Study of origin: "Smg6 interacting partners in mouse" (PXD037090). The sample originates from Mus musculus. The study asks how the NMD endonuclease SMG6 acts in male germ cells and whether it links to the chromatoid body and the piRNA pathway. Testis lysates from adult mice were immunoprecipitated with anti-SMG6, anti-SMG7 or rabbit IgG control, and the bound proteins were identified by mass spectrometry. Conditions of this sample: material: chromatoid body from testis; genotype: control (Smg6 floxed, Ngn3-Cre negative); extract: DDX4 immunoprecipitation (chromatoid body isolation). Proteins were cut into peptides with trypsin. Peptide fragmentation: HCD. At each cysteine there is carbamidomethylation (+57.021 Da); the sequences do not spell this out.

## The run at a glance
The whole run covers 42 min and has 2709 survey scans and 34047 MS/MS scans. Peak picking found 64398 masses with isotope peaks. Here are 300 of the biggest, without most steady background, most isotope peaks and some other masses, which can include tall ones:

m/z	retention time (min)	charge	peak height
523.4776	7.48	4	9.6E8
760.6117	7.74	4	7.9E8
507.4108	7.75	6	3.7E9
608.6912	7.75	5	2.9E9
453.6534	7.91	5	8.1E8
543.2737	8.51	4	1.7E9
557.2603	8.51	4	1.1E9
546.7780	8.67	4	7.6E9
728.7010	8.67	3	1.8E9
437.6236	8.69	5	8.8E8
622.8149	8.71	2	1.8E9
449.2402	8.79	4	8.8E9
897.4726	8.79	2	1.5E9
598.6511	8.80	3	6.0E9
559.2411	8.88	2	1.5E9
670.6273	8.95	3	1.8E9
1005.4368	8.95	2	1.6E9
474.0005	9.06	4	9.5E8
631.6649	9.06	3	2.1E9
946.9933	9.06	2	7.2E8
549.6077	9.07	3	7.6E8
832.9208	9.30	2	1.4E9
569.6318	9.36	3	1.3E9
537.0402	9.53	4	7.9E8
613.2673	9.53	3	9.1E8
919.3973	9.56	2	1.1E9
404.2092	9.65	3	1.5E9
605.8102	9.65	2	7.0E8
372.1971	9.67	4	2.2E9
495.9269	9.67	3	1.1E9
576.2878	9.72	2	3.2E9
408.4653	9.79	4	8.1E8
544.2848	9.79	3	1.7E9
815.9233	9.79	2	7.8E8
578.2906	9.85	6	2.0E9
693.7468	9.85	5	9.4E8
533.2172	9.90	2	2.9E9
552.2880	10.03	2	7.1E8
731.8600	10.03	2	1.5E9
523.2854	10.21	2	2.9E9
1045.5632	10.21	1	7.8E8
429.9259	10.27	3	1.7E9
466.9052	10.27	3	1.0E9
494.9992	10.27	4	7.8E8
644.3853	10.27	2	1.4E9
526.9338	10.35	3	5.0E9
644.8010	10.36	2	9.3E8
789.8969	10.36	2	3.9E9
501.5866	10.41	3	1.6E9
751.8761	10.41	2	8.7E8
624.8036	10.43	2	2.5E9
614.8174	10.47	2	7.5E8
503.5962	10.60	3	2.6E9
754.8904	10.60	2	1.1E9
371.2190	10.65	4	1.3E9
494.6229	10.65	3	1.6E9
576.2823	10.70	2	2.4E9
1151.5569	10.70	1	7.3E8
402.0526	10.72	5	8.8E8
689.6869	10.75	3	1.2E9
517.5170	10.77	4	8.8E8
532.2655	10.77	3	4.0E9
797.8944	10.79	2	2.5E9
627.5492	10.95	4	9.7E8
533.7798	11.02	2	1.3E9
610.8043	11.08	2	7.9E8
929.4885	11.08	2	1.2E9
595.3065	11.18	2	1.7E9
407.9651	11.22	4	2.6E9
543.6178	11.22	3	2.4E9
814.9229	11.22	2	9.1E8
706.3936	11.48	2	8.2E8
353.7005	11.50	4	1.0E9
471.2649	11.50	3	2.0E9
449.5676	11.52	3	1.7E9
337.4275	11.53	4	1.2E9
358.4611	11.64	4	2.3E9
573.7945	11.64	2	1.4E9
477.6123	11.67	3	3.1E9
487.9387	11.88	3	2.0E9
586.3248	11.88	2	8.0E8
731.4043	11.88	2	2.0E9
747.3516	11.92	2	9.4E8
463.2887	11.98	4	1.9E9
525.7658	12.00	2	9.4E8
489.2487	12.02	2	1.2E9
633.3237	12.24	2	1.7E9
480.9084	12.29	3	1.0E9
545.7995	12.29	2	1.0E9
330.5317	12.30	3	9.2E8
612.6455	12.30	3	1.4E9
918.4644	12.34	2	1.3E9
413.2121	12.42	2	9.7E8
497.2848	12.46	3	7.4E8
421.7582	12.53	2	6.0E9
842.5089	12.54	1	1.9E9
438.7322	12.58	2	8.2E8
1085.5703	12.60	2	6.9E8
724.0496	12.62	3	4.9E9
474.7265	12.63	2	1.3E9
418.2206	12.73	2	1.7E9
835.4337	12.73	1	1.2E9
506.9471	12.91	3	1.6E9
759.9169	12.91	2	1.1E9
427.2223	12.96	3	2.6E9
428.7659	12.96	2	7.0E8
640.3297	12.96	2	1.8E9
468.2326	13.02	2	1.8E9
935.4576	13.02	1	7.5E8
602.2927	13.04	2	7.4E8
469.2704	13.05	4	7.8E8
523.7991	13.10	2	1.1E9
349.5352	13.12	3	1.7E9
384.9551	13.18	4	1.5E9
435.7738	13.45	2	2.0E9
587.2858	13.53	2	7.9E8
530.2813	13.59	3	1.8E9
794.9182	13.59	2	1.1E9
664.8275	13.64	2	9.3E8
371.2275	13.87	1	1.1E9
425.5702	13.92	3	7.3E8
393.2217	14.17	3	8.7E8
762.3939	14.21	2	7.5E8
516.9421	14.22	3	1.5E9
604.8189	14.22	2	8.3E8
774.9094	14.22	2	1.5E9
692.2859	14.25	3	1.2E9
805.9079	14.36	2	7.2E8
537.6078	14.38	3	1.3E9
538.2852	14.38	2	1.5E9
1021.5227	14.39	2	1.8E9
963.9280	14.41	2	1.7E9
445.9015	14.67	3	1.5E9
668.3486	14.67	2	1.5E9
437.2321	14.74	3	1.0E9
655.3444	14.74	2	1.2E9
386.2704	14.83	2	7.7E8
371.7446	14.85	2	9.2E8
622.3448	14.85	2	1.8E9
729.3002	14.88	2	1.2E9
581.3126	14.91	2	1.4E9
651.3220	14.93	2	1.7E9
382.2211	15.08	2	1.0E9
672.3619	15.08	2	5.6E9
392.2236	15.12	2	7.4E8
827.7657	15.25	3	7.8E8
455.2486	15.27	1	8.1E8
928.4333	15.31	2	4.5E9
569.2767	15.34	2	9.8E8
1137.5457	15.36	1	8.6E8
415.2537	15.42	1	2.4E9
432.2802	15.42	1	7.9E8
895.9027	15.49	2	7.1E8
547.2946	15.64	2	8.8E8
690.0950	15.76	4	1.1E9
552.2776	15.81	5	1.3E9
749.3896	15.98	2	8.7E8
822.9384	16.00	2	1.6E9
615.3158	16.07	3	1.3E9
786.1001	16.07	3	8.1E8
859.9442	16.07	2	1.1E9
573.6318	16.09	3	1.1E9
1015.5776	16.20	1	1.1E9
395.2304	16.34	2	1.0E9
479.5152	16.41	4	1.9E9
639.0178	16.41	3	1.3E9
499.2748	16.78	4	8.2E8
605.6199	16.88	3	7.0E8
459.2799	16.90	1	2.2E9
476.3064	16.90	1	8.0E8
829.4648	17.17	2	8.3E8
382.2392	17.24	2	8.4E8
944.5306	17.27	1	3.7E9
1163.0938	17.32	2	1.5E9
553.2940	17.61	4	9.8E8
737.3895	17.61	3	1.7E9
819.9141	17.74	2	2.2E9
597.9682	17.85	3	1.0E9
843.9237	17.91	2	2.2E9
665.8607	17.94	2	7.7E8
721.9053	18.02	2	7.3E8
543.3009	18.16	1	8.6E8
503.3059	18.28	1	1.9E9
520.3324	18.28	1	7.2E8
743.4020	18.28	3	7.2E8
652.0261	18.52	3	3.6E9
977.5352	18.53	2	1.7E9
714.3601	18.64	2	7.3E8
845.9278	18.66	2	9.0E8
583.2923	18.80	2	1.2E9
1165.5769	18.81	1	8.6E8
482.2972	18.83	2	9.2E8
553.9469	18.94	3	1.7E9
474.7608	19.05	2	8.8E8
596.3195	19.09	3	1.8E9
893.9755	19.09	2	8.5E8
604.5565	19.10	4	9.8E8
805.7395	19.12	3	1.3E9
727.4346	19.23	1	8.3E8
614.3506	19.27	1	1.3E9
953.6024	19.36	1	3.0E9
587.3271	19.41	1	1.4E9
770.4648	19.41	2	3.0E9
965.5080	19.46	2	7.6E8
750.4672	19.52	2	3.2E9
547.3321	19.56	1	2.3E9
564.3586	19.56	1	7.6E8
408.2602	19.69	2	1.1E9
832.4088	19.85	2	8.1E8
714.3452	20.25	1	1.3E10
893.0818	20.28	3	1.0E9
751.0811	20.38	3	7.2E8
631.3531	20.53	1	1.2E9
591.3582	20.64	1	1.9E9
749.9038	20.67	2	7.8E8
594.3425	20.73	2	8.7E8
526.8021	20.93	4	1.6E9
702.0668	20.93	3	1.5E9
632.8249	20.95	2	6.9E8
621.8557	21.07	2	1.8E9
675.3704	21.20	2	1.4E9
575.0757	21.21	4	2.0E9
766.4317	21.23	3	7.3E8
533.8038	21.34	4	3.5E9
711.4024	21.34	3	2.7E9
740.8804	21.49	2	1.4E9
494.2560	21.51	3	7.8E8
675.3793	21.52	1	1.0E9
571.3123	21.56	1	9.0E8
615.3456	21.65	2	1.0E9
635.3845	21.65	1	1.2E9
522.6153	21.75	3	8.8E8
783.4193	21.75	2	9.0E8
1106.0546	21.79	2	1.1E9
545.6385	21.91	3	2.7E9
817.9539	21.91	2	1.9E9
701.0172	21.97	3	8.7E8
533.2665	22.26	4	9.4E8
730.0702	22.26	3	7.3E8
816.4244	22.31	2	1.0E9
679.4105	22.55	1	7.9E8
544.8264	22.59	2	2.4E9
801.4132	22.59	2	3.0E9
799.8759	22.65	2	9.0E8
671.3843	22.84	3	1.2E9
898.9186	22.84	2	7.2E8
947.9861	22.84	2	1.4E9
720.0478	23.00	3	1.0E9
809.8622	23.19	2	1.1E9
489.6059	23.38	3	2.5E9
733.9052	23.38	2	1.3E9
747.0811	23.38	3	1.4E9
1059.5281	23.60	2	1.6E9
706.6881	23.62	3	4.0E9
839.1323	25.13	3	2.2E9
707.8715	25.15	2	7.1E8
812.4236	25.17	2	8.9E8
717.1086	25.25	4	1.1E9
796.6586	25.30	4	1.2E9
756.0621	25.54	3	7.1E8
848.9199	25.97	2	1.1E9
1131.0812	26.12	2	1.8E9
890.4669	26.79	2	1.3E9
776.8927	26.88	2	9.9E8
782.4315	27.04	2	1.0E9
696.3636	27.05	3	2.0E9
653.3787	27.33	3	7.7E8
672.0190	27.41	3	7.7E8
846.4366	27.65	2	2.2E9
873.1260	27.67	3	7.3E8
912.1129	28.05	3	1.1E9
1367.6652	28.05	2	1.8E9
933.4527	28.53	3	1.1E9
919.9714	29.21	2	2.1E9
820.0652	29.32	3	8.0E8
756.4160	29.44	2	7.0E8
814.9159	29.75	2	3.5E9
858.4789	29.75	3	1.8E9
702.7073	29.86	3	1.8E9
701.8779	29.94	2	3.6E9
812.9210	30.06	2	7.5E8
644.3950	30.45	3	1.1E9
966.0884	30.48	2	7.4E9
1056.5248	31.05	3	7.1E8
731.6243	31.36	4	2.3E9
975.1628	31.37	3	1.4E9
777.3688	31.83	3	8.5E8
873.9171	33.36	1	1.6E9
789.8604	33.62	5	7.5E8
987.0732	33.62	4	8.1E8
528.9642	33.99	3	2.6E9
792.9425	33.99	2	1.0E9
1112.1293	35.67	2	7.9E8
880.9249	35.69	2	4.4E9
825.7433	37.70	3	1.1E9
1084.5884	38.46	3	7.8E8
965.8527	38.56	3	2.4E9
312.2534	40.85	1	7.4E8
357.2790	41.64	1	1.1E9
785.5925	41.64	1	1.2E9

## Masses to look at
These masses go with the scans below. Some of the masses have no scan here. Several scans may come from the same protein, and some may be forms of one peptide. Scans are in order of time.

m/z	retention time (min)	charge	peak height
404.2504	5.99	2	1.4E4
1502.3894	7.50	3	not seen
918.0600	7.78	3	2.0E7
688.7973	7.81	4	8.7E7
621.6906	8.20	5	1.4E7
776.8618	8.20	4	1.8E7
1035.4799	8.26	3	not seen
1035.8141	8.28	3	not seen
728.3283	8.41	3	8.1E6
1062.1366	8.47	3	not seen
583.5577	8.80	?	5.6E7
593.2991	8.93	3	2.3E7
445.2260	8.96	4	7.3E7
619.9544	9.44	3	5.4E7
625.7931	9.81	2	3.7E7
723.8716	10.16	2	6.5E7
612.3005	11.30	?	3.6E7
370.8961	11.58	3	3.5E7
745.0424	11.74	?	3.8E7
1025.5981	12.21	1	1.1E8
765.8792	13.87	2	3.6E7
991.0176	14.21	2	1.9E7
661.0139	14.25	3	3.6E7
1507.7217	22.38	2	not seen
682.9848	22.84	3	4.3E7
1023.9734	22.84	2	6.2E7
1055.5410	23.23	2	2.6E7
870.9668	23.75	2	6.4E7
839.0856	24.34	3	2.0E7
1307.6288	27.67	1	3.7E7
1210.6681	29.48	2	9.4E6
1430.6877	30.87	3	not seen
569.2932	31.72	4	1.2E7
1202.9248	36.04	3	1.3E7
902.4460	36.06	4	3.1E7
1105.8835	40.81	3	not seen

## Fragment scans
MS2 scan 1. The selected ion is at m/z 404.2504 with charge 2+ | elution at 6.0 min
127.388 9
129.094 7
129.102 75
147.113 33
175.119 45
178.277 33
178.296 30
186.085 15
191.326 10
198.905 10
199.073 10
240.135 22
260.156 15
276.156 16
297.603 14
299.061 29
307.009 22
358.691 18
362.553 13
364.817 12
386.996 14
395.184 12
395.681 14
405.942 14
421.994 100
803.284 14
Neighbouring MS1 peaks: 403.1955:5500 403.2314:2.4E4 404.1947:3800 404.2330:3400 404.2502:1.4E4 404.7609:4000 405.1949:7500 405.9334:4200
Candidates, best first:
1) KPGPPRR: 40%
Source protein: Syndecan-3 (Sdc3, Q64519), if the peptide is right
Interpreted peaks: y1+ at 175.119

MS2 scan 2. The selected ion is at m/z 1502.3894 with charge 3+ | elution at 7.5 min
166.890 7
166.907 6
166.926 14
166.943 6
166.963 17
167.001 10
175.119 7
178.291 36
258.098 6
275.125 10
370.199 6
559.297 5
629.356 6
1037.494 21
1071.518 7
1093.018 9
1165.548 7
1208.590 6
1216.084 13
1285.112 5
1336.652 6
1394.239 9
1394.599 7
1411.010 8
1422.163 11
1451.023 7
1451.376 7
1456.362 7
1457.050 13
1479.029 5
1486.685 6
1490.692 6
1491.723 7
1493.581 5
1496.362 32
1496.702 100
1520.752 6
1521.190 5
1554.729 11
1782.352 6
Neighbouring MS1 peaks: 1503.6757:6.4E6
Candidates, best first:
1) HHLLQQQQQQQHQQQQQQQPQQQQQQHQQQQQQQR via the M+1 peak: 65%
Source protein: TBC1 domain family member 5 (Tbc1d5, Q80XQ2), if the peptide is right
Interpreted peaks: y1+ at 175.119; b2+ at 275.125; b3-H2O+ at 370.199; y4+ at 559.297; b5+ at 629.356; y16++ at 1037.494; y8+ at 1071.518; y17-NH3++ at 1093.018; y18++ at 1165.548; y9+ at 1208.590; b19++ at 1216.084; y20-NH3++ at 1285.112; y10+ at 1336.652; y34+++ at 1456.362; p-NH3+++ at 1496.362; p-NH3+++ isotope at 1496.702; b24++ at 1520.752

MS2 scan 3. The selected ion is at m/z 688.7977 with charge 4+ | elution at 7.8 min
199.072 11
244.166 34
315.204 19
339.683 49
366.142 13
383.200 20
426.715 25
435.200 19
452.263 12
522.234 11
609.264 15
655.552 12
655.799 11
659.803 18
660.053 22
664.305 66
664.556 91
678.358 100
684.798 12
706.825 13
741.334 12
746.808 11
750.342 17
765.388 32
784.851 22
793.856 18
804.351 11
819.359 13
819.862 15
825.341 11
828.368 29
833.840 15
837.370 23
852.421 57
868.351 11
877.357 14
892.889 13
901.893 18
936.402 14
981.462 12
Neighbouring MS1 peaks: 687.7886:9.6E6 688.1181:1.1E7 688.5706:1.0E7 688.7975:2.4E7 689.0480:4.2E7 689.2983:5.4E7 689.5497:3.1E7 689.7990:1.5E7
Candidates, best first:
1) SGSSSKERGPS[+79.9663]PEGSSSSESSPEHAPK: 35%
2) SGSSSKERGPSPEGS[+79.9663]SSSESSPEHAPK: 15%
3) SGSSS[+79.9663]KERGPSPEGSSSSESSPEHAPK: 10%
4) SGSS[+79.9663]SKERGPSPEGSSSSESSPEHAPK: 10%
Positional isomers that this scan does not fully resolve.
Source protein: Serine/arginine repetitive matrix protein 2 (Srrm2, Q8BTI8), if the peptide is right
Interpreted peaks for the leading candidate: y2+ at 244.166; y3+ at 315.204; y6++ at 339.683; y7++ at 383.200; y8++ at 426.715; int. PEHA at 435.200; y4+ at 452.263; p-H3PO4++++ at 664.305; p-H3PO4++++ isotope at 664.556; y6+ at 678.358; b15-H3PO4++ at 706.825; b15-H2O++ at 746.808; b16-H3PO4++ at 750.342; y7+ at 765.388; b17-H3PO4++ at 793.856; b17-H2O++ at 833.840; b18-H3PO4++ at 837.370; y8+ at 852.421; b18-H2O++ at 877.357; b19-H3PO4++ at 901.893; y9+ at 981.462

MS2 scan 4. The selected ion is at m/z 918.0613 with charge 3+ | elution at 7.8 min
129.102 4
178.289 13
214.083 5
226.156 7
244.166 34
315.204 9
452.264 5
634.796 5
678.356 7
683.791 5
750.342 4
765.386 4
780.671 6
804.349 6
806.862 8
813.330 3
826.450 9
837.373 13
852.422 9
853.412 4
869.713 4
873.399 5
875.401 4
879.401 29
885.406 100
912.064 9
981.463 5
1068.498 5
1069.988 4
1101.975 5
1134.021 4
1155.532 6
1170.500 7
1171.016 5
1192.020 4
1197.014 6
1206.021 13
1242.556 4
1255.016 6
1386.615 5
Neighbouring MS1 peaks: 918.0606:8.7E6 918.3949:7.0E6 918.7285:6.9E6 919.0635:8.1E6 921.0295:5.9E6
Candidates, best first:
1) SGS[+79.9663]SSKERGPSPEGSSSSESSPEHAPK: 50%
2) SGSSS[+79.9663]KERGPSPEGSSSSESSPEHAPK: 20%
3) SGSS[+79.9663]SKERGPSPEGSSSSESSPEHAPK: 15%
4) SGSSSKERGPS[+79.9663]PEGSSSSESSPEHAPK: 5%
Positional isomers that this scan does not fully resolve.
Source protein: Serine/arginine repetitive matrix protein 2 (Srrm2, Q8BTI8)
Interpreted peaks for the leading candidate: y1-H2O+ at 129.102; b3-H3PO4+ at 214.083; y2-H2O+ at 226.156; y2+ at 244.166; y3+ at 315.204; y4+ at 452.264; b13-H3PO4++ at 634.796; y6+ at 678.356; b13++ at 683.791; b16-H3PO4++ at 750.342; y7+ at 765.386; y16++ at 806.862; b18-H3PO4++ at 837.373; y8+ at 852.422; p-H3PO4+++ at 885.406; p-H2O+++ at 912.064; y9+ at 981.463; y10+ at 1068.498; y21++ at 1069.988; b23-H3PO4++ at 1101.975; y22++ at 1134.021; y11+ at 1155.532; b24-H3PO4++ at 1170.500; b25-H3PO4++ at 1206.021; y12+ at 1242.556; b25++ at 1255.016; y14+ at 1386.615

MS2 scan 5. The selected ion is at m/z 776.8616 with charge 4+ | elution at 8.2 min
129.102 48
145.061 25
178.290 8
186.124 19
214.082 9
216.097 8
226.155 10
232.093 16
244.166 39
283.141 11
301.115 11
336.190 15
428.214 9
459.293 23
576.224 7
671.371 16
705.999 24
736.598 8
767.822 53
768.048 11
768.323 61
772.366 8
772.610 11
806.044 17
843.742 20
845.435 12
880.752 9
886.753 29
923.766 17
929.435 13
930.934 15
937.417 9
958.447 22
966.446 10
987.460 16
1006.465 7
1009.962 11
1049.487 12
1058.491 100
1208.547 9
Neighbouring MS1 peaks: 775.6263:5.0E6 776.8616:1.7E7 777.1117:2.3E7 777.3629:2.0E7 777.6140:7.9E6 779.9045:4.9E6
Candidates, best first:
1) SGSSQELDGKPSASPQERSESDSSPDSKPK: 99%
Source protein: Serine/arginine repetitive matrix protein 2 (Srrm2, Q8BTI8)
Interpreted peaks: y1-H2O+ at 129.102; b2+ at 145.061; int. GK at 186.124; b3-H2O+ at 214.082; int. SQ at 216.097; y2-H2O+ at 226.155; b3+ at 232.093; y2+ at 244.166; b4-H2O+ at 301.115; y6++ at 336.190; int. PDSK at 428.214; y4+ at 459.293; b6+ at 576.224; y6+ at 671.371; y20+++ at 705.999; p-H2O++++ at 772.366; p-NH3++++ at 772.610; y23+++ at 806.044; y24+++ at 843.742; y8+ at 845.435; y25+++ at 886.753; y26+++ at 929.435; y17++ at 930.934; y27+++ at 958.447; y18++ at 966.446; y28+++ at 987.460; y29+++ at 1006.465; y19++ at 1009.962; y20-H2O++ at 1049.487; y20++ at 1058.491; y23++ at 1208.547

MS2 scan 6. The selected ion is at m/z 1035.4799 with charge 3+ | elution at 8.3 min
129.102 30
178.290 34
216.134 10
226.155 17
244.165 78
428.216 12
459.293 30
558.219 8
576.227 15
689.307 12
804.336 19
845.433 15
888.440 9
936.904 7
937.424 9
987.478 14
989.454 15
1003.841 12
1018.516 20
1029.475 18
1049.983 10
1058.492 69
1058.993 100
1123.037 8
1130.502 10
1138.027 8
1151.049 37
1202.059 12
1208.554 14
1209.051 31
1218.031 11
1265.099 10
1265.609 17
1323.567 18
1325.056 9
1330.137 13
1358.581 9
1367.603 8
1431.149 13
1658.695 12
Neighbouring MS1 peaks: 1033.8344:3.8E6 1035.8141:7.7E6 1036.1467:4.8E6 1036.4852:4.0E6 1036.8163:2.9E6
The same neutral mass as scan 5, at another charge and at about the same time. The peaks in common include scan 5's b6+, y2+, y4+, y8+, y20++ and y23++.
Candidates, best first:
1) SGSSQELDGKPSASPQERSESDSSPDSKPK: 90%
Source protein: Serine/arginine repetitive matrix protein 2 (Srrm2, Q8BTI8)
Interpreted peaks: y1-H2O+ at 129.102; int. SK at 216.134; y2-H2O+ at 226.155; y2+ at 244.165; int. PDSK at 428.216; y4+ at 459.293; b6-H2O+ at 558.219; b6+ at 576.227; b7+ at 689.307; b8+ at 804.336; y8+ at 845.433; b10+ at 989.454; b20++ at 1029.475; y20-NH3++ at 1049.983; y20++ at 1058.492; y20++ isotope at 1058.993; b22++ at 1130.502; y22++ at 1151.049; y23++ at 1208.554; y23++ isotope at 1209.051; y24++ at 1265.099; y24++ isotope at 1265.609; b26++ at 1323.567; b27-NH3++ at 1358.581; b28++ at 1431.149

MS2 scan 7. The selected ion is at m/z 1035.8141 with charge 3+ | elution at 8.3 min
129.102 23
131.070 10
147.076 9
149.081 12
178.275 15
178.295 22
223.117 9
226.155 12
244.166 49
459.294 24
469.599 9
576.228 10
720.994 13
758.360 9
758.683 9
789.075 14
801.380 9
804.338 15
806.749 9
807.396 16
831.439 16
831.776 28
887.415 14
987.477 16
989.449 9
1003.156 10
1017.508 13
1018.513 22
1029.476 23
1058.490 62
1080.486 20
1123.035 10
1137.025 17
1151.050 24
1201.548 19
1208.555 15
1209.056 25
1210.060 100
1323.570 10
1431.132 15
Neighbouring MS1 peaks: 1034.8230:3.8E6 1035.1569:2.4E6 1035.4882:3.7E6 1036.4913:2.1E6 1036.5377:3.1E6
Candidates, best first:
1) SGSSQELDGKPSASPQERSESDSSPDSKPK via the M+1 peak: 90%
Source protein: Serine/arginine repetitive matrix protein 2 (Srrm2, Q8BTI8)
Interpreted peaks: y1-H2O+ at 129.102; y2-H2O+ at 226.155; y2+ at 244.166; y4+ at 459.294; b6+ at 576.228; b8+ at 804.338; y16++ at 887.415; b10+ at 989.449; b20++ at 1029.476; y20++ at 1058.490; y22++ at 1151.050; y23++ at 1208.555; y23++ isotope at 1209.056; b26++ at 1323.570; b28++ at 1431.132

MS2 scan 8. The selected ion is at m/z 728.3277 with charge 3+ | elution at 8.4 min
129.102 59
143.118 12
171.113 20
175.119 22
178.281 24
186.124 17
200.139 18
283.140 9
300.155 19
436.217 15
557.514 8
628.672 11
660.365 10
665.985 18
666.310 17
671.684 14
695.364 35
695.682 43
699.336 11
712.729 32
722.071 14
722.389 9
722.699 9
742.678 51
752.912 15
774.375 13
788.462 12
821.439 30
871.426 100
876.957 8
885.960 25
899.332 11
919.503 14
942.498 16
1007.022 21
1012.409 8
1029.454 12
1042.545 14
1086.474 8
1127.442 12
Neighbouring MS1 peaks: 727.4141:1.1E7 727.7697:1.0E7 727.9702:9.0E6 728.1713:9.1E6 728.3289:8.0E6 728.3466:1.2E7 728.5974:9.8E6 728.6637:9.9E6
Candidates, best first:
1) S[+79.9663]RSGSSQELDGKPSASPQER: 30%
2) SRSGS[+79.9663]SQELDGKPSASPQER: 20%
3) SRS[+79.9663]GSSQELDGKPSASPQER: 20%
4) SRSGSS[+79.9663]QELDGKPSASPQER: 15%
Positional isomers that this scan does not fully resolve.
Source protein: Serine/arginine repetitive matrix protein 2 (Srrm2, Q8BTI8)
Interpreted peaks for the leading candidate: y1+ at 175.119; y8++ at 436.217; y7+ at 774.375; y8+ at 871.426; b8+ at 899.332; b9+ at 1012.409; b10-H3PO4+ at 1029.454; b11-H3PO4+ at 1086.474; b10+ at 1127.442

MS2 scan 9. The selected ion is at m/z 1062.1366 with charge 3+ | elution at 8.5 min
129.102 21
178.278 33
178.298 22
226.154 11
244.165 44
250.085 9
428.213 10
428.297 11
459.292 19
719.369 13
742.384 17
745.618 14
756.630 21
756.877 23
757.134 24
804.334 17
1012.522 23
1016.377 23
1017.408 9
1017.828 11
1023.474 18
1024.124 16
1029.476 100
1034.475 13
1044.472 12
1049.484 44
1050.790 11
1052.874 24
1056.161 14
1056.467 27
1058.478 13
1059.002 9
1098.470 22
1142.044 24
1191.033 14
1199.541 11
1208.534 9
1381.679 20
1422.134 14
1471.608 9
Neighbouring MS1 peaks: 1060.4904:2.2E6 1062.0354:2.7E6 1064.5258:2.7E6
Candidates, best first:
1) SGSSQELDGKPSASPQERSESDSS[+79.9663]PDSKPK: 30%
2) SGSSQELDGKPSASPQERSESDS[+79.9663]SPDSKPK: 10%
3) SGSSQELDGKPSAS[+79.9663]PQERSESDSSPDSKPK: 5%
4) SGSSQELDGKPSASPQERSES[+79.9663]DSSPDSKPK: 5%
Positional isomers that this scan does not fully resolve.
Source protein: Serine/arginine repetitive matrix protein 2 (Srrm2, Q8BTI8), if the peptide is right
Interpreted peaks for the leading candidate: y1-H2O+ at 129.102; y2-H2O+ at 226.154; y2+ at 244.165; int. PDSK at 428.213; y4+ at 459.292; b8+ at 804.334; b20++ at 1029.476; y20-H3PO4++ at 1049.484; p-NH3+++ at 1056.467; y20++ at 1098.470; y22-H3PO4++ at 1142.044; y22++ at 1191.033; b24-H3PO4++ at 1208.534; b28-H3PO4++ at 1422.134

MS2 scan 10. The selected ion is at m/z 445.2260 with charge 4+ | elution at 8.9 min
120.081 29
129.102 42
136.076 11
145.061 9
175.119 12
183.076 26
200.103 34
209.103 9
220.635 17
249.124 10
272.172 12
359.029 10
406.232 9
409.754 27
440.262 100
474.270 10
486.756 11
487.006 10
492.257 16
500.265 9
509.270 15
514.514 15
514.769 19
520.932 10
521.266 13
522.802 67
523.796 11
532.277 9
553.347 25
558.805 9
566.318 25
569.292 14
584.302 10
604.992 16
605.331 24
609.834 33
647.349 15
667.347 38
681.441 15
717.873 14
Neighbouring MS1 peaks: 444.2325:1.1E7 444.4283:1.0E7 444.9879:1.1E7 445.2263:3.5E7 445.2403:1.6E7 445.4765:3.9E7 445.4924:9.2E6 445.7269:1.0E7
Candidates, best first:
1) AQSGTDSSPEHKIPAPR: 99%
Source protein: Serine/arginine repetitive matrix protein 2 (Srrm2, Q8BTI8)
Interpreted peaks: int. SG at 145.061; y1+ at 175.119; b2-NH3+ at 183.076; b2+ at 200.103; y4++ at 220.635; y2+ at 272.172; y7++ at 409.754; y4+ at 440.262; int. PEHK at 492.257; y9++ at 522.802; y5+ at 553.347; y10++ at 566.318; y11++ at 609.834; y12++ at 667.347; y6+ at 681.441; y13++ at 717.873

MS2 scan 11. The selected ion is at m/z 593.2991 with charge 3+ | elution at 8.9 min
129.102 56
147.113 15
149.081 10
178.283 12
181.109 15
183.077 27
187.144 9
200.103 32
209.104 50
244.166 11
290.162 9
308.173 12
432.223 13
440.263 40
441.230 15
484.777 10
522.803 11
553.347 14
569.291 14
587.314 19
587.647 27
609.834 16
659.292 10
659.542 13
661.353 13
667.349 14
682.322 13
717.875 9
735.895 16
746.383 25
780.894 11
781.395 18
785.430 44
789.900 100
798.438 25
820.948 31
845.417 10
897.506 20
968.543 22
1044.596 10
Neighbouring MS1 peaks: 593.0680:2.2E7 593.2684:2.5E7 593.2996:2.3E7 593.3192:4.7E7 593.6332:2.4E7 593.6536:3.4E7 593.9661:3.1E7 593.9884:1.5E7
Same neutral mass as scan 10, in a different charge state and at about the same time. Recurring here: that scan's b2+, y4+, y5+, y9++, y11++, y12++ and y13++.
Candidates, best first:
1) AQSGTDSSPEHKIPAPR: 99%
Source protein: Serine/arginine repetitive matrix protein 2 (Srrm2, Q8BTI8)
Interpreted peaks: b2-NH3+ at 183.077; b2+ at 200.103; y4+ at 440.263; y9++ at 522.803; y5+ at 553.347; y11++ at 609.834; y12++ at 667.349; y13++ at 717.875; y14++ at 746.383; y15-H2O++ at 780.894; y15-H2O++ isotope at 781.395; y15++ at 789.900; y16-NH3++ at 845.417; y9+ at 1044.596
Probably mixed in: HAVSEGTKAVTKYTSAK/3 at m/z 593.32, with y1+ at 147.113; b2+ at 209.104; b3+ at 308.173; y5+ at 569.291; b7+ at 682.322; y7+ at 798.438; y8+ at 897.506; y9+ at 968.543

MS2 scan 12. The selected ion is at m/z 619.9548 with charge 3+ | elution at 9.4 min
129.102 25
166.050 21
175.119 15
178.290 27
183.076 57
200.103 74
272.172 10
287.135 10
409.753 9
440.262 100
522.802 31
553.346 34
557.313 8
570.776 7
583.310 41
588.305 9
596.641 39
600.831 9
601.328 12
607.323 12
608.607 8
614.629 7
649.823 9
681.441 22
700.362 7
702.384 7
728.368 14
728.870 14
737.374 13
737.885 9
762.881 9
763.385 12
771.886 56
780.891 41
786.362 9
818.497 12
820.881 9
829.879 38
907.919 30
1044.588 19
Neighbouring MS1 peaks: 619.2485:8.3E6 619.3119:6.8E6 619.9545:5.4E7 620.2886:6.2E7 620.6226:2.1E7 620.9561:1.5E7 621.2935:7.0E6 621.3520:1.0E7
Relative to scan 11, the neutral mass is about 79.97 Da heavier. Recurring here: that scan's b2+, y4+, y5+, y9+ and y9++. Shifted by that mass, divided by the ion's charge: scan 11's y11++ to 649.823, y14++ to 786.362, y15++ to 829.879.
Candidates, best first:
1) AQSGTDSS[+79.9663]PEHKIPAPR: 95%
Source protein: Serine/arginine repetitive matrix protein 2 (Srrm2, Q8BTI8)
Interpreted peaks: y1+ at 175.119; b2-NH3+ at 183.076; b2+ at 200.103; y2+ at 272.172; b3+ at 287.135; y7++ at 409.753; y4+ at 440.262; y9++ at 522.802; y5+ at 553.346; y10-H3PO4++ at 557.313; y11-H3PO4++ at 600.831; y11-H3PO4++ isotope at 601.328; y11++ at 649.823; y6+ at 681.441; y14-H3PO4++ at 737.374; y15-H3PO4++ at 780.891; y14++ at 786.362; y7+ at 818.497; y15-H2O++ at 820.881; y15++ at 829.879; y9+ at 1044.588

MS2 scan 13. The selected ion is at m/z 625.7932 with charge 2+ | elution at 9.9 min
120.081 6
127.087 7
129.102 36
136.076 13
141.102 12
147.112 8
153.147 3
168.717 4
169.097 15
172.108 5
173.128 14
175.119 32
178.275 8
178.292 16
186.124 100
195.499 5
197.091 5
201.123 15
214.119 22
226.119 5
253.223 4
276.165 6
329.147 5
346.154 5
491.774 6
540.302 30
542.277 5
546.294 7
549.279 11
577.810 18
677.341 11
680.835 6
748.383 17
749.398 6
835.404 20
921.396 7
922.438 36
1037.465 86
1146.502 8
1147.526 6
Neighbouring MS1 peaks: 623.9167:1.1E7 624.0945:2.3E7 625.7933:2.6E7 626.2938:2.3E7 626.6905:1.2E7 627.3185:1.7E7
Candidates, best first:
1) NVDSSAQCLTR: 99%
Source protein: Nucleolar pre-ribosomal-associated protein 1 (Urb1, Q571H0)
Interpreted peaks: y1+ at 175.119; a2+ at 186.124; b2-NH3+ at 197.091; b2+ at 214.119; y2+ at 276.165; b3+ at 329.147; y4+ at 549.279; y5+ at 677.341; y6+ at 748.383; y7+ at 835.404; y8+ at 922.438; y9+ at 1037.465

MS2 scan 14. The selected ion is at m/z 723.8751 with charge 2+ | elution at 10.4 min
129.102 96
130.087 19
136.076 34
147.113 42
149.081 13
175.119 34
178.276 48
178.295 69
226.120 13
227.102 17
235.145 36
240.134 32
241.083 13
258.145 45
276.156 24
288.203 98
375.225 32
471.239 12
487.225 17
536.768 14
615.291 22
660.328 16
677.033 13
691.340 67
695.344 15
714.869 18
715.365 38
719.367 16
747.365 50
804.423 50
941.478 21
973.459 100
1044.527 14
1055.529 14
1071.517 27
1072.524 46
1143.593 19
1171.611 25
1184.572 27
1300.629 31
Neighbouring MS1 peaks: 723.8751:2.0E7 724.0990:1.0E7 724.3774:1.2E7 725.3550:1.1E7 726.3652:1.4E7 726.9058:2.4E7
Candidates, best first:
1) RSSSELSPEVVEK: 99%
Source protein: Serine/arginine repetitive matrix protein 2 (Srrm2, Q8BTI8)
Interpreted peaks: y1-H2O+ at 129.102; y1-NH3+ at 130.087; y1+ at 147.113; y2-H2O+ at 258.145; y2+ at 276.156; y3+ at 375.225; b9++ at 487.225; b10++ at 536.768; b6+ at 660.328; p-H2O++ at 714.869; p-NH3++ at 715.365; a7+ at 719.367; b7+ at 747.365; b9+ at 973.459; a10+ at 1044.527; b10+ at 1072.524; b11+ at 1171.611; b12+ at 1300.629
Probably mixed in: YVENHISSNDLR/2 at m/z 723.85, with y1+ at 175.119; y2+ at 288.203; y6+ at 691.340; y7+ at 804.423; y8+ at 941.478; y9+ at 1055.529; y10+ at 1184.572

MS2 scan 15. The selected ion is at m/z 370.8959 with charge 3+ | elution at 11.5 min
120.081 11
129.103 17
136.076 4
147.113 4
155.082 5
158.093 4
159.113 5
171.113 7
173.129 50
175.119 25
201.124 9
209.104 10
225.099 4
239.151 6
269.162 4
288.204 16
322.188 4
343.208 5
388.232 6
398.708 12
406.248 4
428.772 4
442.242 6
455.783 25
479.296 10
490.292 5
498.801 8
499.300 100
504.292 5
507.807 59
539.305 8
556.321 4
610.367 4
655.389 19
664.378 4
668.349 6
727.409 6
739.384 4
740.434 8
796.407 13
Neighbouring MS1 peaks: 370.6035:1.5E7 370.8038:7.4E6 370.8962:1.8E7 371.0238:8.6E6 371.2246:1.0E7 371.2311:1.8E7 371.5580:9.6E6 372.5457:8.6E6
Candidates, best first:
1) LSVRPGIGGVR: 98%
Source protein: Polymerase delta-interacting protein 3 (Poldip3, Q8BG81)
Interpreted peaks: int. PG at 155.082; y1-NH3+ at 158.093; int. GI at 171.113; a2+ at 173.129; y1+ at 175.119; b2+ at 201.124; int. SVR at 343.208; y4+ at 388.232; y8++ at 406.248; y9++ at 455.783; y10-H2O++ at 490.292; y10++ at 499.300; b6+ at 610.367; y7+ at 655.389
Probably mixed in: SILGAENHLR/3 at m/z 370.54, with y2+ at 288.204; y4+ at 539.305; y5+ at 668.349; y6+ at 739.384; y7+ at 796.407

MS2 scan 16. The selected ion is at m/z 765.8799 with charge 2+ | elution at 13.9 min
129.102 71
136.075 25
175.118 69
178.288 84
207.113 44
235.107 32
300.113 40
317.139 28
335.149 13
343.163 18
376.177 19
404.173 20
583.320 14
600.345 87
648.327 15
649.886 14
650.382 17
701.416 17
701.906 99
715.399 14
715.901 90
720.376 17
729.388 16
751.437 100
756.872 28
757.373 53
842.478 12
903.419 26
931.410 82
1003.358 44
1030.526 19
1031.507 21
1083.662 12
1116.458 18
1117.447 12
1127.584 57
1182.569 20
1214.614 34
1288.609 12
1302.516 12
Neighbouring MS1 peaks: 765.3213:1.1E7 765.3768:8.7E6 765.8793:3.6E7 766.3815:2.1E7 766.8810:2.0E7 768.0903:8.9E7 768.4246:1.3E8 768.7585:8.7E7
Candidates, best first:
1) CRSPGMLEPLGSAR: 99%
Source protein: Serine/arginine repetitive matrix protein 2 (Srrm2, Q8BTI8)
Interpreted peaks: y1+ at 175.118; b2-NH3+ at 300.113; b2+ at 317.139; a3+ at 376.177; b3+ at 404.173; y6-NH3+ at 583.320; y6+ at 600.345; y7+ at 729.388; p-H2O++ at 756.872; p-NH3++ at 757.373; y8+ at 842.478; a8+ at 903.419; b8+ at 931.410; y10+ at 1030.526; y11+ at 1127.584; y12+ at 1214.614

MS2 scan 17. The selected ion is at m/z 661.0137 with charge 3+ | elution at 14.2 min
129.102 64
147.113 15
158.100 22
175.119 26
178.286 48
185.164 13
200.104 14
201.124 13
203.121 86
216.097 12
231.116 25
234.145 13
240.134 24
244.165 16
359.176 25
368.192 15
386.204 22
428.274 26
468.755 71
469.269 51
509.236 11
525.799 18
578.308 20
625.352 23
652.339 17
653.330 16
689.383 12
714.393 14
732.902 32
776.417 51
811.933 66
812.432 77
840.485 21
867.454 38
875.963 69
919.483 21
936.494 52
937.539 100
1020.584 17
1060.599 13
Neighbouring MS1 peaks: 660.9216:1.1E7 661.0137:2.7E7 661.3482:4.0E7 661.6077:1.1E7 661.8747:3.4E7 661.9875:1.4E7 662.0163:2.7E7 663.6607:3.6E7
Candidates, best first:
1) MVQASSQSLLPPAQDRPR: 99%
Source protein: Serine/arginine repetitive matrix protein 2 (Srrm2, Q8BTI8)
Interpreted peaks: y1+ at 175.119; int. QA at 200.104; int. SL at 201.124; a2+ at 203.121; int. SQ at 216.097; b2+ at 231.116; b3+ at 359.176; int. VQAS at 386.204; y3+ at 428.274; y8++ at 468.755; int. PPAQD at 509.236; y11++ at 625.352; y12++ at 689.383; y13++ at 732.902; y14++ at 776.417; y15++ at 811.933; y15++ isotope at 812.432; y16-NH3++ at 867.454; y16++ at 875.963; y8-NH3+ at 919.483; y8+ at 936.494

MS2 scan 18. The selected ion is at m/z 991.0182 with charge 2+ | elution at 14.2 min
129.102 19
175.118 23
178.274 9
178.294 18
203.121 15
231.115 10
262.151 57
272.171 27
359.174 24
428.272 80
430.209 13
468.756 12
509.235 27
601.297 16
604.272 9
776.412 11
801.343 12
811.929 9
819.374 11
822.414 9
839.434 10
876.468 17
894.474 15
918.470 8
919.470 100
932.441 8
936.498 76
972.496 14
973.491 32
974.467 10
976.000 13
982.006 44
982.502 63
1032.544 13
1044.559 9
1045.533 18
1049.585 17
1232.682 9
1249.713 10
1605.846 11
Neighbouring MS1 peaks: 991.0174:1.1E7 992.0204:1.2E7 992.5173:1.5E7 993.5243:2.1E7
Same neutral mass as scan 17, at another charge and at about the same time. The peaks in common include that scan's b2+, b3+, y1+, y3+, y8+, y14++ and y15++.
Candidates, best first:
1) MVQASSQSLLPPAQDRPR: 99%
Source protein: Serine/arginine repetitive matrix protein 2 (Srrm2, Q8BTI8)
Interpreted peaks: y1+ at 175.118; a2+ at 203.121; b2+ at 231.115; y2+ at 272.171; b3+ at 359.174; y3+ at 428.272; b4+ at 430.209; int. PPAQD at 509.235; b6+ at 604.272; y14++ at 776.412; b8-H2O+ at 801.343; y15++ at 811.929; b8+ at 819.374; y7-NH3+ at 822.414; y7+ at 839.434; y8-NH3+ at 919.470; b9+ at 932.441; y8+ at 936.498; p-H2O++ at 982.006; p-NH3++ at 982.502; y9-NH3+ at 1032.544; b10+ at 1045.533; y9+ at 1049.585; y11-NH3+ at 1232.682; y11+ at 1249.713; y15-NH3+ at 1605.846

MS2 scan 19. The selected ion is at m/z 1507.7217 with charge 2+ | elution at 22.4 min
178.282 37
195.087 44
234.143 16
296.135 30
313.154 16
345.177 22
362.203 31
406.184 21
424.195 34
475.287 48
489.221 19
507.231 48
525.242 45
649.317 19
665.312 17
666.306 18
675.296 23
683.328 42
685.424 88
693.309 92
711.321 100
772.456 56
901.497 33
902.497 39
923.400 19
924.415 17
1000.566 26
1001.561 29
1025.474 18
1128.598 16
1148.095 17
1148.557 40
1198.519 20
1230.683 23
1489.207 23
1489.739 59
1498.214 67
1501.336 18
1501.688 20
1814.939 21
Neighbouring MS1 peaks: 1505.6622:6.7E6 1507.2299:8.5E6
Candidates, best first:
1) GHTQTWPDTSSPEVMQTQ[+0.9840]VESPLLQSK via the M+2 peak: 50%
2) GHTQTWPDTSSPEVMQ[+0.9840]TQVESPLLQSK via the M+2 peak: 40%
Source protein: Serine/arginine repetitive matrix protein 2 (Srrm2, Q8BTI8)
Interpreted peaks for the leading candidate: b2+ at 195.087; y2+ at 234.143; b3+ at 296.135; y3-NH3+ at 345.177; y3+ at 362.203; b4-H2O+ at 406.184; b4+ at 424.195; y4+ at 475.287; b5-H2O+ at 507.231; b5+ at 525.242; a6+ at 683.328; y6+ at 685.424; b6-H2O+ at 693.309; b6+ at 711.321; y7+ at 772.456; y8+ at 901.497; y8+ isotope at 902.497; b8+ at 923.400; y9+ at 1000.566; y9+ isotope at 1001.561; b11+ at 1198.519; p-NH3++ at 1498.214

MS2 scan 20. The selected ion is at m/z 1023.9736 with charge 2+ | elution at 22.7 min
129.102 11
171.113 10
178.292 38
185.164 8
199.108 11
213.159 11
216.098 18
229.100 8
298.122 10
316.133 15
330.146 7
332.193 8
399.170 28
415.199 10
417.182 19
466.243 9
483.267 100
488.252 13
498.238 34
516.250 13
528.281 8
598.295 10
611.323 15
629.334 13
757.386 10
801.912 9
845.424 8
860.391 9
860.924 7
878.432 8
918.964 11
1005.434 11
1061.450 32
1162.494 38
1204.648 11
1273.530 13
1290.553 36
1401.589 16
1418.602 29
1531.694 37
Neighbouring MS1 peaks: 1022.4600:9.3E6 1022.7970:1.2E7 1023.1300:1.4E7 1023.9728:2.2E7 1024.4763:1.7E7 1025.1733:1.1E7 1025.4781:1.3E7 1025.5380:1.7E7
Candidates, best first:
1) TPMSVLQQTGGSMMDGPGPR: 99%
Source protein: Serine/arginine repetitive matrix protein 2 (Srrm2, Q8BTI8)
Interpreted peaks: a2+ at 171.113; int. VL-CO at 185.164; b2+ at 199.108; int. VL at 213.159; int. TGG at 216.098; int. PM at 229.100; int. PMS-H2O at 298.122; int. PMS at 316.133; b3+ at 330.146; b4-H2O+ at 399.170; int. PMSV at 415.199; b4+ at 417.182; y5-NH3+ at 466.243; y5+ at 483.267; a5+ at 488.252; b5-H2O+ at 498.238; b5+ at 516.250; int. PMSVL at 528.281; y6+ at 598.295; b6-H2O+ at 611.323; b6+ at 629.334; b7+ at 757.386; y11+ at 1061.450; y12+ at 1162.494; y13-NH3+ at 1273.530; y13+ at 1290.553; y14-NH3+ at 1401.589; y14+ at 1418.602; y15+ at 1531.694

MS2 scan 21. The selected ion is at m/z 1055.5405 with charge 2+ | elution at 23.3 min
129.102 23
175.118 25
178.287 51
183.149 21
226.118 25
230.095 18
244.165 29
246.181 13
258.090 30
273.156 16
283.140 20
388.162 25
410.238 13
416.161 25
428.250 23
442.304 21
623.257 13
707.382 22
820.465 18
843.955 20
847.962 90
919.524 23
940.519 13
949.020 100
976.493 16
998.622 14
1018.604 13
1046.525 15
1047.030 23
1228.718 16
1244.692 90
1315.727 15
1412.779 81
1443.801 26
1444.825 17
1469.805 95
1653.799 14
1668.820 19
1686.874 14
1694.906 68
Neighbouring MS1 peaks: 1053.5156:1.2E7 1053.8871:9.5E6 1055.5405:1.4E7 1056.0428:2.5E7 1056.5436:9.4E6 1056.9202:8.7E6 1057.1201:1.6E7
Candidates, best first:
1) TGPCPQGPAPEVVIYQQLR: 99%
Source protein: Prostaglandin reductase 1 (Ptgr1, Q91YR9)
Interpreted peaks: y1+ at 175.118; int. PQ at 226.118; int. PC-CO at 230.095; int. PC at 258.090; int. PQG at 283.140; a4+ at 388.162; b4+ at 416.161; b6-H2O+ at 623.257; y5+ at 707.382; y6+ at 820.465; y15++ at 847.962; y7+ at 919.524; y17++ at 976.493; y8+ at 1018.604; p-H2O++ at 1046.525; p-NH3++ at 1047.030; y10+ at 1244.692; y11+ at 1315.727; y12+ at 1412.779; y13+ at 1469.805; y15+ at 1694.906

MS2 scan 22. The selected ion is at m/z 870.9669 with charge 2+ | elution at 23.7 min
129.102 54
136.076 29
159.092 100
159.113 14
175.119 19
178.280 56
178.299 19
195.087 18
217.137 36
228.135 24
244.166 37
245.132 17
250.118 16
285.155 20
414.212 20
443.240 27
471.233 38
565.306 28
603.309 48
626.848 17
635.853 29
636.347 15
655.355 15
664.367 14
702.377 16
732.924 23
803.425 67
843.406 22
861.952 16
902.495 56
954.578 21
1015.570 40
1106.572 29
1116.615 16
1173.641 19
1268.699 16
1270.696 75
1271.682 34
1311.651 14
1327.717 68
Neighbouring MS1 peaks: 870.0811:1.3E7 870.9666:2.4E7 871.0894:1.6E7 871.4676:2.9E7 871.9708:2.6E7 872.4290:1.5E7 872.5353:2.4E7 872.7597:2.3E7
Candidates, best first: no reliable match

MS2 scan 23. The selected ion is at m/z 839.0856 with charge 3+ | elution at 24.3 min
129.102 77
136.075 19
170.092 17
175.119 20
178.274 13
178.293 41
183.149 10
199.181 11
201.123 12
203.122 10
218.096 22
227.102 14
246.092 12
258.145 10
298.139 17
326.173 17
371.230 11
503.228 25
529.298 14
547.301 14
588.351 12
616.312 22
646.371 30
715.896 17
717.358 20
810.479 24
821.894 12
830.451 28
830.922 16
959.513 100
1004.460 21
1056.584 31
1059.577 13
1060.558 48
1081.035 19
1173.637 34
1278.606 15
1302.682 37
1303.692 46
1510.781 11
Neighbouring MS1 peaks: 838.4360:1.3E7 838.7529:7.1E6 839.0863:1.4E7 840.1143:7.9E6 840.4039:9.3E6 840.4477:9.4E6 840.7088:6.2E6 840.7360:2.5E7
Candidates, best first:
1) MVCEAAKDVPLDEPEAIVVLCR via the M+1 peak: 60%
Source protein: Nucleolar pre-ribosomal-associated protein 1 (Urb1, Q571H0), if the peptide is right
Interpreted peaks: y1+ at 175.119; a2+ at 203.122; y4+ at 547.301; y5+ at 646.371; b9+ at 1004.460; y9+ at 1056.584; y13+ at 1510.781

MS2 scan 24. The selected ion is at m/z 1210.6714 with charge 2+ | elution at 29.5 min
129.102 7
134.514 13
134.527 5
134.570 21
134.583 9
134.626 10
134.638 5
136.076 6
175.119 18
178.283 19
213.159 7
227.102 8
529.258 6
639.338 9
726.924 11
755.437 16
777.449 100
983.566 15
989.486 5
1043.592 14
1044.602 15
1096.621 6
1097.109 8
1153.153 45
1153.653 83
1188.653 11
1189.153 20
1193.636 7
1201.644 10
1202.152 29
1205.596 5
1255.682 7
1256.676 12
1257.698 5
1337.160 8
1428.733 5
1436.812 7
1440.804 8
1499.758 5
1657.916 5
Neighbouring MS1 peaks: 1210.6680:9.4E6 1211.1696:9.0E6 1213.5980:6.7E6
Candidates, best first:
1) DLPELALDTPRAPQLVGQFIAR: 90%
Source protein: Programmed cell death protein 4 (Pdcd4, Q61823)
Interpreted peaks: y1+ at 175.119; int. LV at 213.159; int. PE at 227.102; b6+ at 639.338; y13++ at 726.924; y14++ at 777.449; y18++ at 983.566; y20++ at 1096.621; y21++ at 1153.153; y21++ isotope at 1153.653; p-NH3++ at 1202.152

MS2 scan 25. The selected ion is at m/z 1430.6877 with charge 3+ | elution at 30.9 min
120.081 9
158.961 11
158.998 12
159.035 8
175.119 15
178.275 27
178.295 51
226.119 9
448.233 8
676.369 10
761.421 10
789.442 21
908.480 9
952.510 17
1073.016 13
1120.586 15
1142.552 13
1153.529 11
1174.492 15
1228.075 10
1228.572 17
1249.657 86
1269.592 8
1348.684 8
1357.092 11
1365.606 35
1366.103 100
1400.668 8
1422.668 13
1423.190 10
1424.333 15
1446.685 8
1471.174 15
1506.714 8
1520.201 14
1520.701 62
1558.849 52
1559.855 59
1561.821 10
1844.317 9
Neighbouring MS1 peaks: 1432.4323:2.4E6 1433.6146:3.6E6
Candidates, best first:
1) ASFSQGPINSAN[+0.9840]RDISVLQCHGDCDPLVPLMFGSLTVER via the M+1 peak: 20%
2) ASFSQGPIN[+0.9840]SANRDISVLQCHGDCDPLVPLMFGSLTVER via the M+1 peak: 20%
3) ASFSQGPINSANRDISVLQ[+0.9840]CHGDCDPLVPLMFGSLTVER via the M+1 peak: 10%
4) ASFSQ[+0.9840]GPINSANRDISVLQCHGDCDPLVPLMFGSLTVER via the M+1 peak: 5%
Source protein: Acyl-protein thioesterase 1 (Lypla1, P97823), if the peptide is right
Interpreted peaks for the leading candidate: immonium F at 120.081; y1+ at 175.119; y7+ at 761.421; y8+ at 908.480; b21++ at 1142.552; b23++ at 1228.572; y11+ at 1249.657; b25-H2O++ at 1357.092; b25++ at 1366.103; p-H2O+++ at 1424.333; b14+ at 1446.685; b27++ at 1471.174; b28++ at 1520.701; y14+ at 1558.849; y14+ isotope at 1559.855

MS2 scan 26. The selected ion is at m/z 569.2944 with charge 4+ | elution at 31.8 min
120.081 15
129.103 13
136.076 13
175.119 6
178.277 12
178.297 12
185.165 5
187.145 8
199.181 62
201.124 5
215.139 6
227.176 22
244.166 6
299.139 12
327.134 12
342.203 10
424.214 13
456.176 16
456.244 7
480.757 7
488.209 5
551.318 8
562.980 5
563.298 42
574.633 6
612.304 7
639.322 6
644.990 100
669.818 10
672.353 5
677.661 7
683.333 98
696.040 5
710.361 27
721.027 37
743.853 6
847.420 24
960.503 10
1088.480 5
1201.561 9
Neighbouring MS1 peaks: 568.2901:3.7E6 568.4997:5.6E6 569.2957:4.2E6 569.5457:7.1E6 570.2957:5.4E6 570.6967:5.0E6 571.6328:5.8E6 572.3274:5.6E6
Candidates, best first:
1) LLDPDRMMQTILHFPQYR: 99%
Source protein: Nucleolar pre-ribosomal-associated protein 1 (Urb1, Q571H0)
Interpreted peaks: immonium F at 120.081; immonium Y at 136.076; y1+ at 175.119; int. TI-CO at 187.145; a2+ at 199.181; int. TI at 215.139; b2+ at 227.176; b3+ at 342.203; y6++ at 424.214; y7++ at 480.757; y4+ at 563.298; y15+++ at 644.990; y16+++ at 683.333; y5+ at 710.361; y17+++ at 721.027; y6+ at 847.420; y7+ at 960.503; b10+ at 1201.561

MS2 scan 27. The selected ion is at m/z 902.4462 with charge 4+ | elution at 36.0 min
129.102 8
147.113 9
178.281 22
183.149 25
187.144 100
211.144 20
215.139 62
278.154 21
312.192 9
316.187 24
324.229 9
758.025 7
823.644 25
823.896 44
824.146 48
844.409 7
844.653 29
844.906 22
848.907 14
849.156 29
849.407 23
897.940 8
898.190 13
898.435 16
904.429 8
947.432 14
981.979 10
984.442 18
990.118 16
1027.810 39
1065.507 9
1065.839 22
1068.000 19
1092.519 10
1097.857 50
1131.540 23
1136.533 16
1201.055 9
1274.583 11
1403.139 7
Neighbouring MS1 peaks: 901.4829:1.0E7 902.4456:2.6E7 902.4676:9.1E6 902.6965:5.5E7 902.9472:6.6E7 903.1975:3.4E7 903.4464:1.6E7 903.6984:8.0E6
Candidates, best first:
1) TLTPIIQEYFEHGDTNEVAEMLRDLNLGEMK: 90%
Source protein: Programmed cell death protein 4 (Pdcd4, Q61823)
Interpreted peaks: y1-H2O+ at 129.102; y1+ at 147.113; int. PI-CO at 183.149; a2+ at 187.144; int. PI at 211.144; b2+ at 215.139; y2+ at 278.154; int. LTP at 312.192; b3+ at 316.187; int. PII at 324.229; y20+++ at 758.025; y28++++ at 823.644; y28++++ isotope at 823.896; y28++++ 2nd isotope at 824.146; y29++++ at 848.907; y29++++ isotope at 849.156; y29++++ 2nd isotope at 849.407; p-H2O++++ at 897.940; p-NH3++++ at 898.190; p-NH3++++ isotope at 898.435; y24+++ at 947.432; y17++ at 981.979; y25+++ at 990.118; y26+++ at 1027.810; y27+++ at 1065.507; y27+++ isotope at 1065.839; y19++ at 1068.000; y28+++ at 1097.857; y29+++ at 1131.540; y20++ at 1136.533; y21++ at 1201.055; y22++ at 1274.583

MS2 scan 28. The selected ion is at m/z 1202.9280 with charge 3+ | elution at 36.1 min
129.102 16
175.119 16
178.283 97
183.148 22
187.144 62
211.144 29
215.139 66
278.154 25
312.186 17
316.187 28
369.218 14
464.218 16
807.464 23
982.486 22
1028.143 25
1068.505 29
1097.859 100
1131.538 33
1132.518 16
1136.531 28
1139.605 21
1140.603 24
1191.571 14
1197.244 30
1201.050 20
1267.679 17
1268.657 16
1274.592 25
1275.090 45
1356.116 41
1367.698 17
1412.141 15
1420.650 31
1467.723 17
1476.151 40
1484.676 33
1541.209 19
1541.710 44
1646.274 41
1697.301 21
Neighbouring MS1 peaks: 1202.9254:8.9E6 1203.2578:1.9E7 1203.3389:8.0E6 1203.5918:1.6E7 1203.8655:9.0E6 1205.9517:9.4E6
The same neutral mass as scan 27, in a different charge state and at about the same time. Recurring here: that scan's b2+, b3+, y2+, y20++, y21++, y22++, y28+++ and y29+++.
Candidates, best first:
1) TLTPIIQEYFEHGDTNEVAEMLRDLNLGEMK: 90%
Source protein: Programmed cell death protein 4 (Pdcd4, Q61823)
Interpreted peaks: y1-H2O+ at 129.102; int. PI-CO at 183.148; a2+ at 187.144; int. PI at 211.144; b2+ at 215.139; y2+ at 278.154; b3+ at 316.187; y4+ at 464.218; y28+++ at 1097.859; y29+++ at 1131.538; y20++ at 1136.531; p-NH3+++ at 1197.244; y21++ at 1201.050; y22++ at 1274.592; y22++ isotope at 1275.090; y23++ at 1356.116; y24-NH3++ at 1412.141; y24++ at 1420.650; y25-NH3++ at 1476.151; y25++ at 1484.676; y26++ at 1541.209; y26++ isotope at 1541.710; y28++ at 1646.274

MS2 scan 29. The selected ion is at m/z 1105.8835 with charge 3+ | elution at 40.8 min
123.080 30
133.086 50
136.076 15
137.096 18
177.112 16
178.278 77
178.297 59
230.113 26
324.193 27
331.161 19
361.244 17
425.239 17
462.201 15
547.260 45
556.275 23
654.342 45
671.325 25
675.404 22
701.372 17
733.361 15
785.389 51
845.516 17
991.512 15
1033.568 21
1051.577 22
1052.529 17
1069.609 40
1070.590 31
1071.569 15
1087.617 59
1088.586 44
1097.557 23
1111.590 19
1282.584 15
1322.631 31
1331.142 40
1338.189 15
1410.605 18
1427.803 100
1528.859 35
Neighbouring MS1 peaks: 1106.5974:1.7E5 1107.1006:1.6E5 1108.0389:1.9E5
Candidates, best first: unidentified

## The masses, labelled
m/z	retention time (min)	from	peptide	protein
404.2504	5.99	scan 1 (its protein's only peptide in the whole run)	KPGPPRR (only a guess)	Sdc3, if the peptide is right (rests on one peptide)
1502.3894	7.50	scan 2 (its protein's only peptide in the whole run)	HHLLQQQQQQQHQQQQQQQPQQQQQQHQQQQQQQR via the M+1 peak (uncertain)	Tbc1d5, if the peptide is right (rests on one peptide)
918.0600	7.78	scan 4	SGS[+79.9663]SSKERGPSPEGSSSSESSPEHAPK (site uncertain)	Srrm2
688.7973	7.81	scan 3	SGSSSKERGPS[+79.9663]PEGSSSSESSPEHAPK (only a guess)	Srrm2, if the peptide is right
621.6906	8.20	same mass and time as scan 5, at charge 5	SGSSQELDGKPSASPQERSESDSSPDSKPK	Srrm2
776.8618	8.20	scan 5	SGSSQELDGKPSASPQERSESDSSPDSKPK	Srrm2
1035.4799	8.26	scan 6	SGSSQELDGKPSASPQERSESDSSPDSKPK	Srrm2
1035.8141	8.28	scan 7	SGSSQELDGKPSASPQERSESDSSPDSKPK via the M+1 peak	Srrm2
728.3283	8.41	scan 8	S[+79.9663]RSGSSQELDGKPSASPQER (site uncertain)	Srrm2
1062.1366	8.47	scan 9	SGSSQELDGKPSASPQERSESDSS[+79.9663]PDSKPK (only a guess)	Srrm2, if the peptide is right
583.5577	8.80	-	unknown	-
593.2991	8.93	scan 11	AQSGTDSSPEHKIPAPR	Srrm2
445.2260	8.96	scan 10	AQSGTDSSPEHKIPAPR	Srrm2
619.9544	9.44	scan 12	AQSGTDSS[+79.9663]PEHKIPAPR	Srrm2
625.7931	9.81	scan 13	NVDSSAQCLTR	Urb1
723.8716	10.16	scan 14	RSSSELSPEVVEK	Srrm2
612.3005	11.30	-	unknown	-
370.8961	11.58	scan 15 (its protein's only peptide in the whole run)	LSVRPGIGGVR	Poldip3 (rests on one peptide)
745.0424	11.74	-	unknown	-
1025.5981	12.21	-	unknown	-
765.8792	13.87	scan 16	CRSPGMLEPLGSAR	Srrm2
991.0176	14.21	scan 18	MVQASSQSLLPPAQDRPR	Srrm2
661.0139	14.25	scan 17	MVQASSQSLLPPAQDRPR	Srrm2
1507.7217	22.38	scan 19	GHTQTWPDTSSPEVMQTQ[+0.9840]VESPLLQSK via the M+2 peak (uncertain)	Srrm2
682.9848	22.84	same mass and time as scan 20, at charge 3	TPMSVLQQTGGSMMDGPGPR	Srrm2
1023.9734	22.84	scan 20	TPMSVLQQTGGSMMDGPGPR	Srrm2
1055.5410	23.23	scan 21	TGPCPQGPAPEVVIYQQLR	Ptgr1
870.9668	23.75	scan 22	unknown	-
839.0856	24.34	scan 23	MVCEAAKDVPLDEPEAIVVLCR via the M+1 peak (uncertain)	Urb1, if the peptide is right
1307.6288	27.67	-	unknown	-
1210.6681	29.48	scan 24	DLPELALDTPRAPQLVGQFIAR	Pdcd4
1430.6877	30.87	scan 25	ASFSQGPINSAN[+0.9840]RDISVLQCHGDCDPLVPLMFGSLTVER via the M+1 peak (only a guess)	Lypla1, if the peptide is right
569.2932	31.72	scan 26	LLDPDRMMQTILHFPQYR	Urb1
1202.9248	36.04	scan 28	TLTPIIQEYFEHGDTNEVAEMLRDLNLGEMK	Pdcd4
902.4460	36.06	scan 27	TLTPIIQEYFEHGDTNEVAEMLRDLNLGEMK	Pdcd4
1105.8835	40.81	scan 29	unknown	-

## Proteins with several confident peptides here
- Scans 4, 5, 6, 7, 8, 10, 11, 12, 14, 16, 17, 18, 19 and 20: 9 peptides of Serine/arginine repetitive matrix protein 2 (Srrm2, Q8BTI8). These scans cover residues 1028-1054, 1337-1349, 1493-1524, 1570-1586, 1594-1620, 2082-2115 and 2386-2403 of its 2703 residues. Scans 3 and 9 may belong here too.
- Scans 13 and 26: 2 peptides of Nucleolar pre-ribosomal-associated protein 1 (Urb1, Q571H0). These scans cover residues 1593-1610 and 2262-2272 of its 2274 residues. Scan 23 may belong here too.
- Scans 24, 27 and 28: 2 peptides of Programmed cell death protein 4 (Pdcd4, Q61823). These scans cover residues 167-197 and 246-267 of its 469 residues.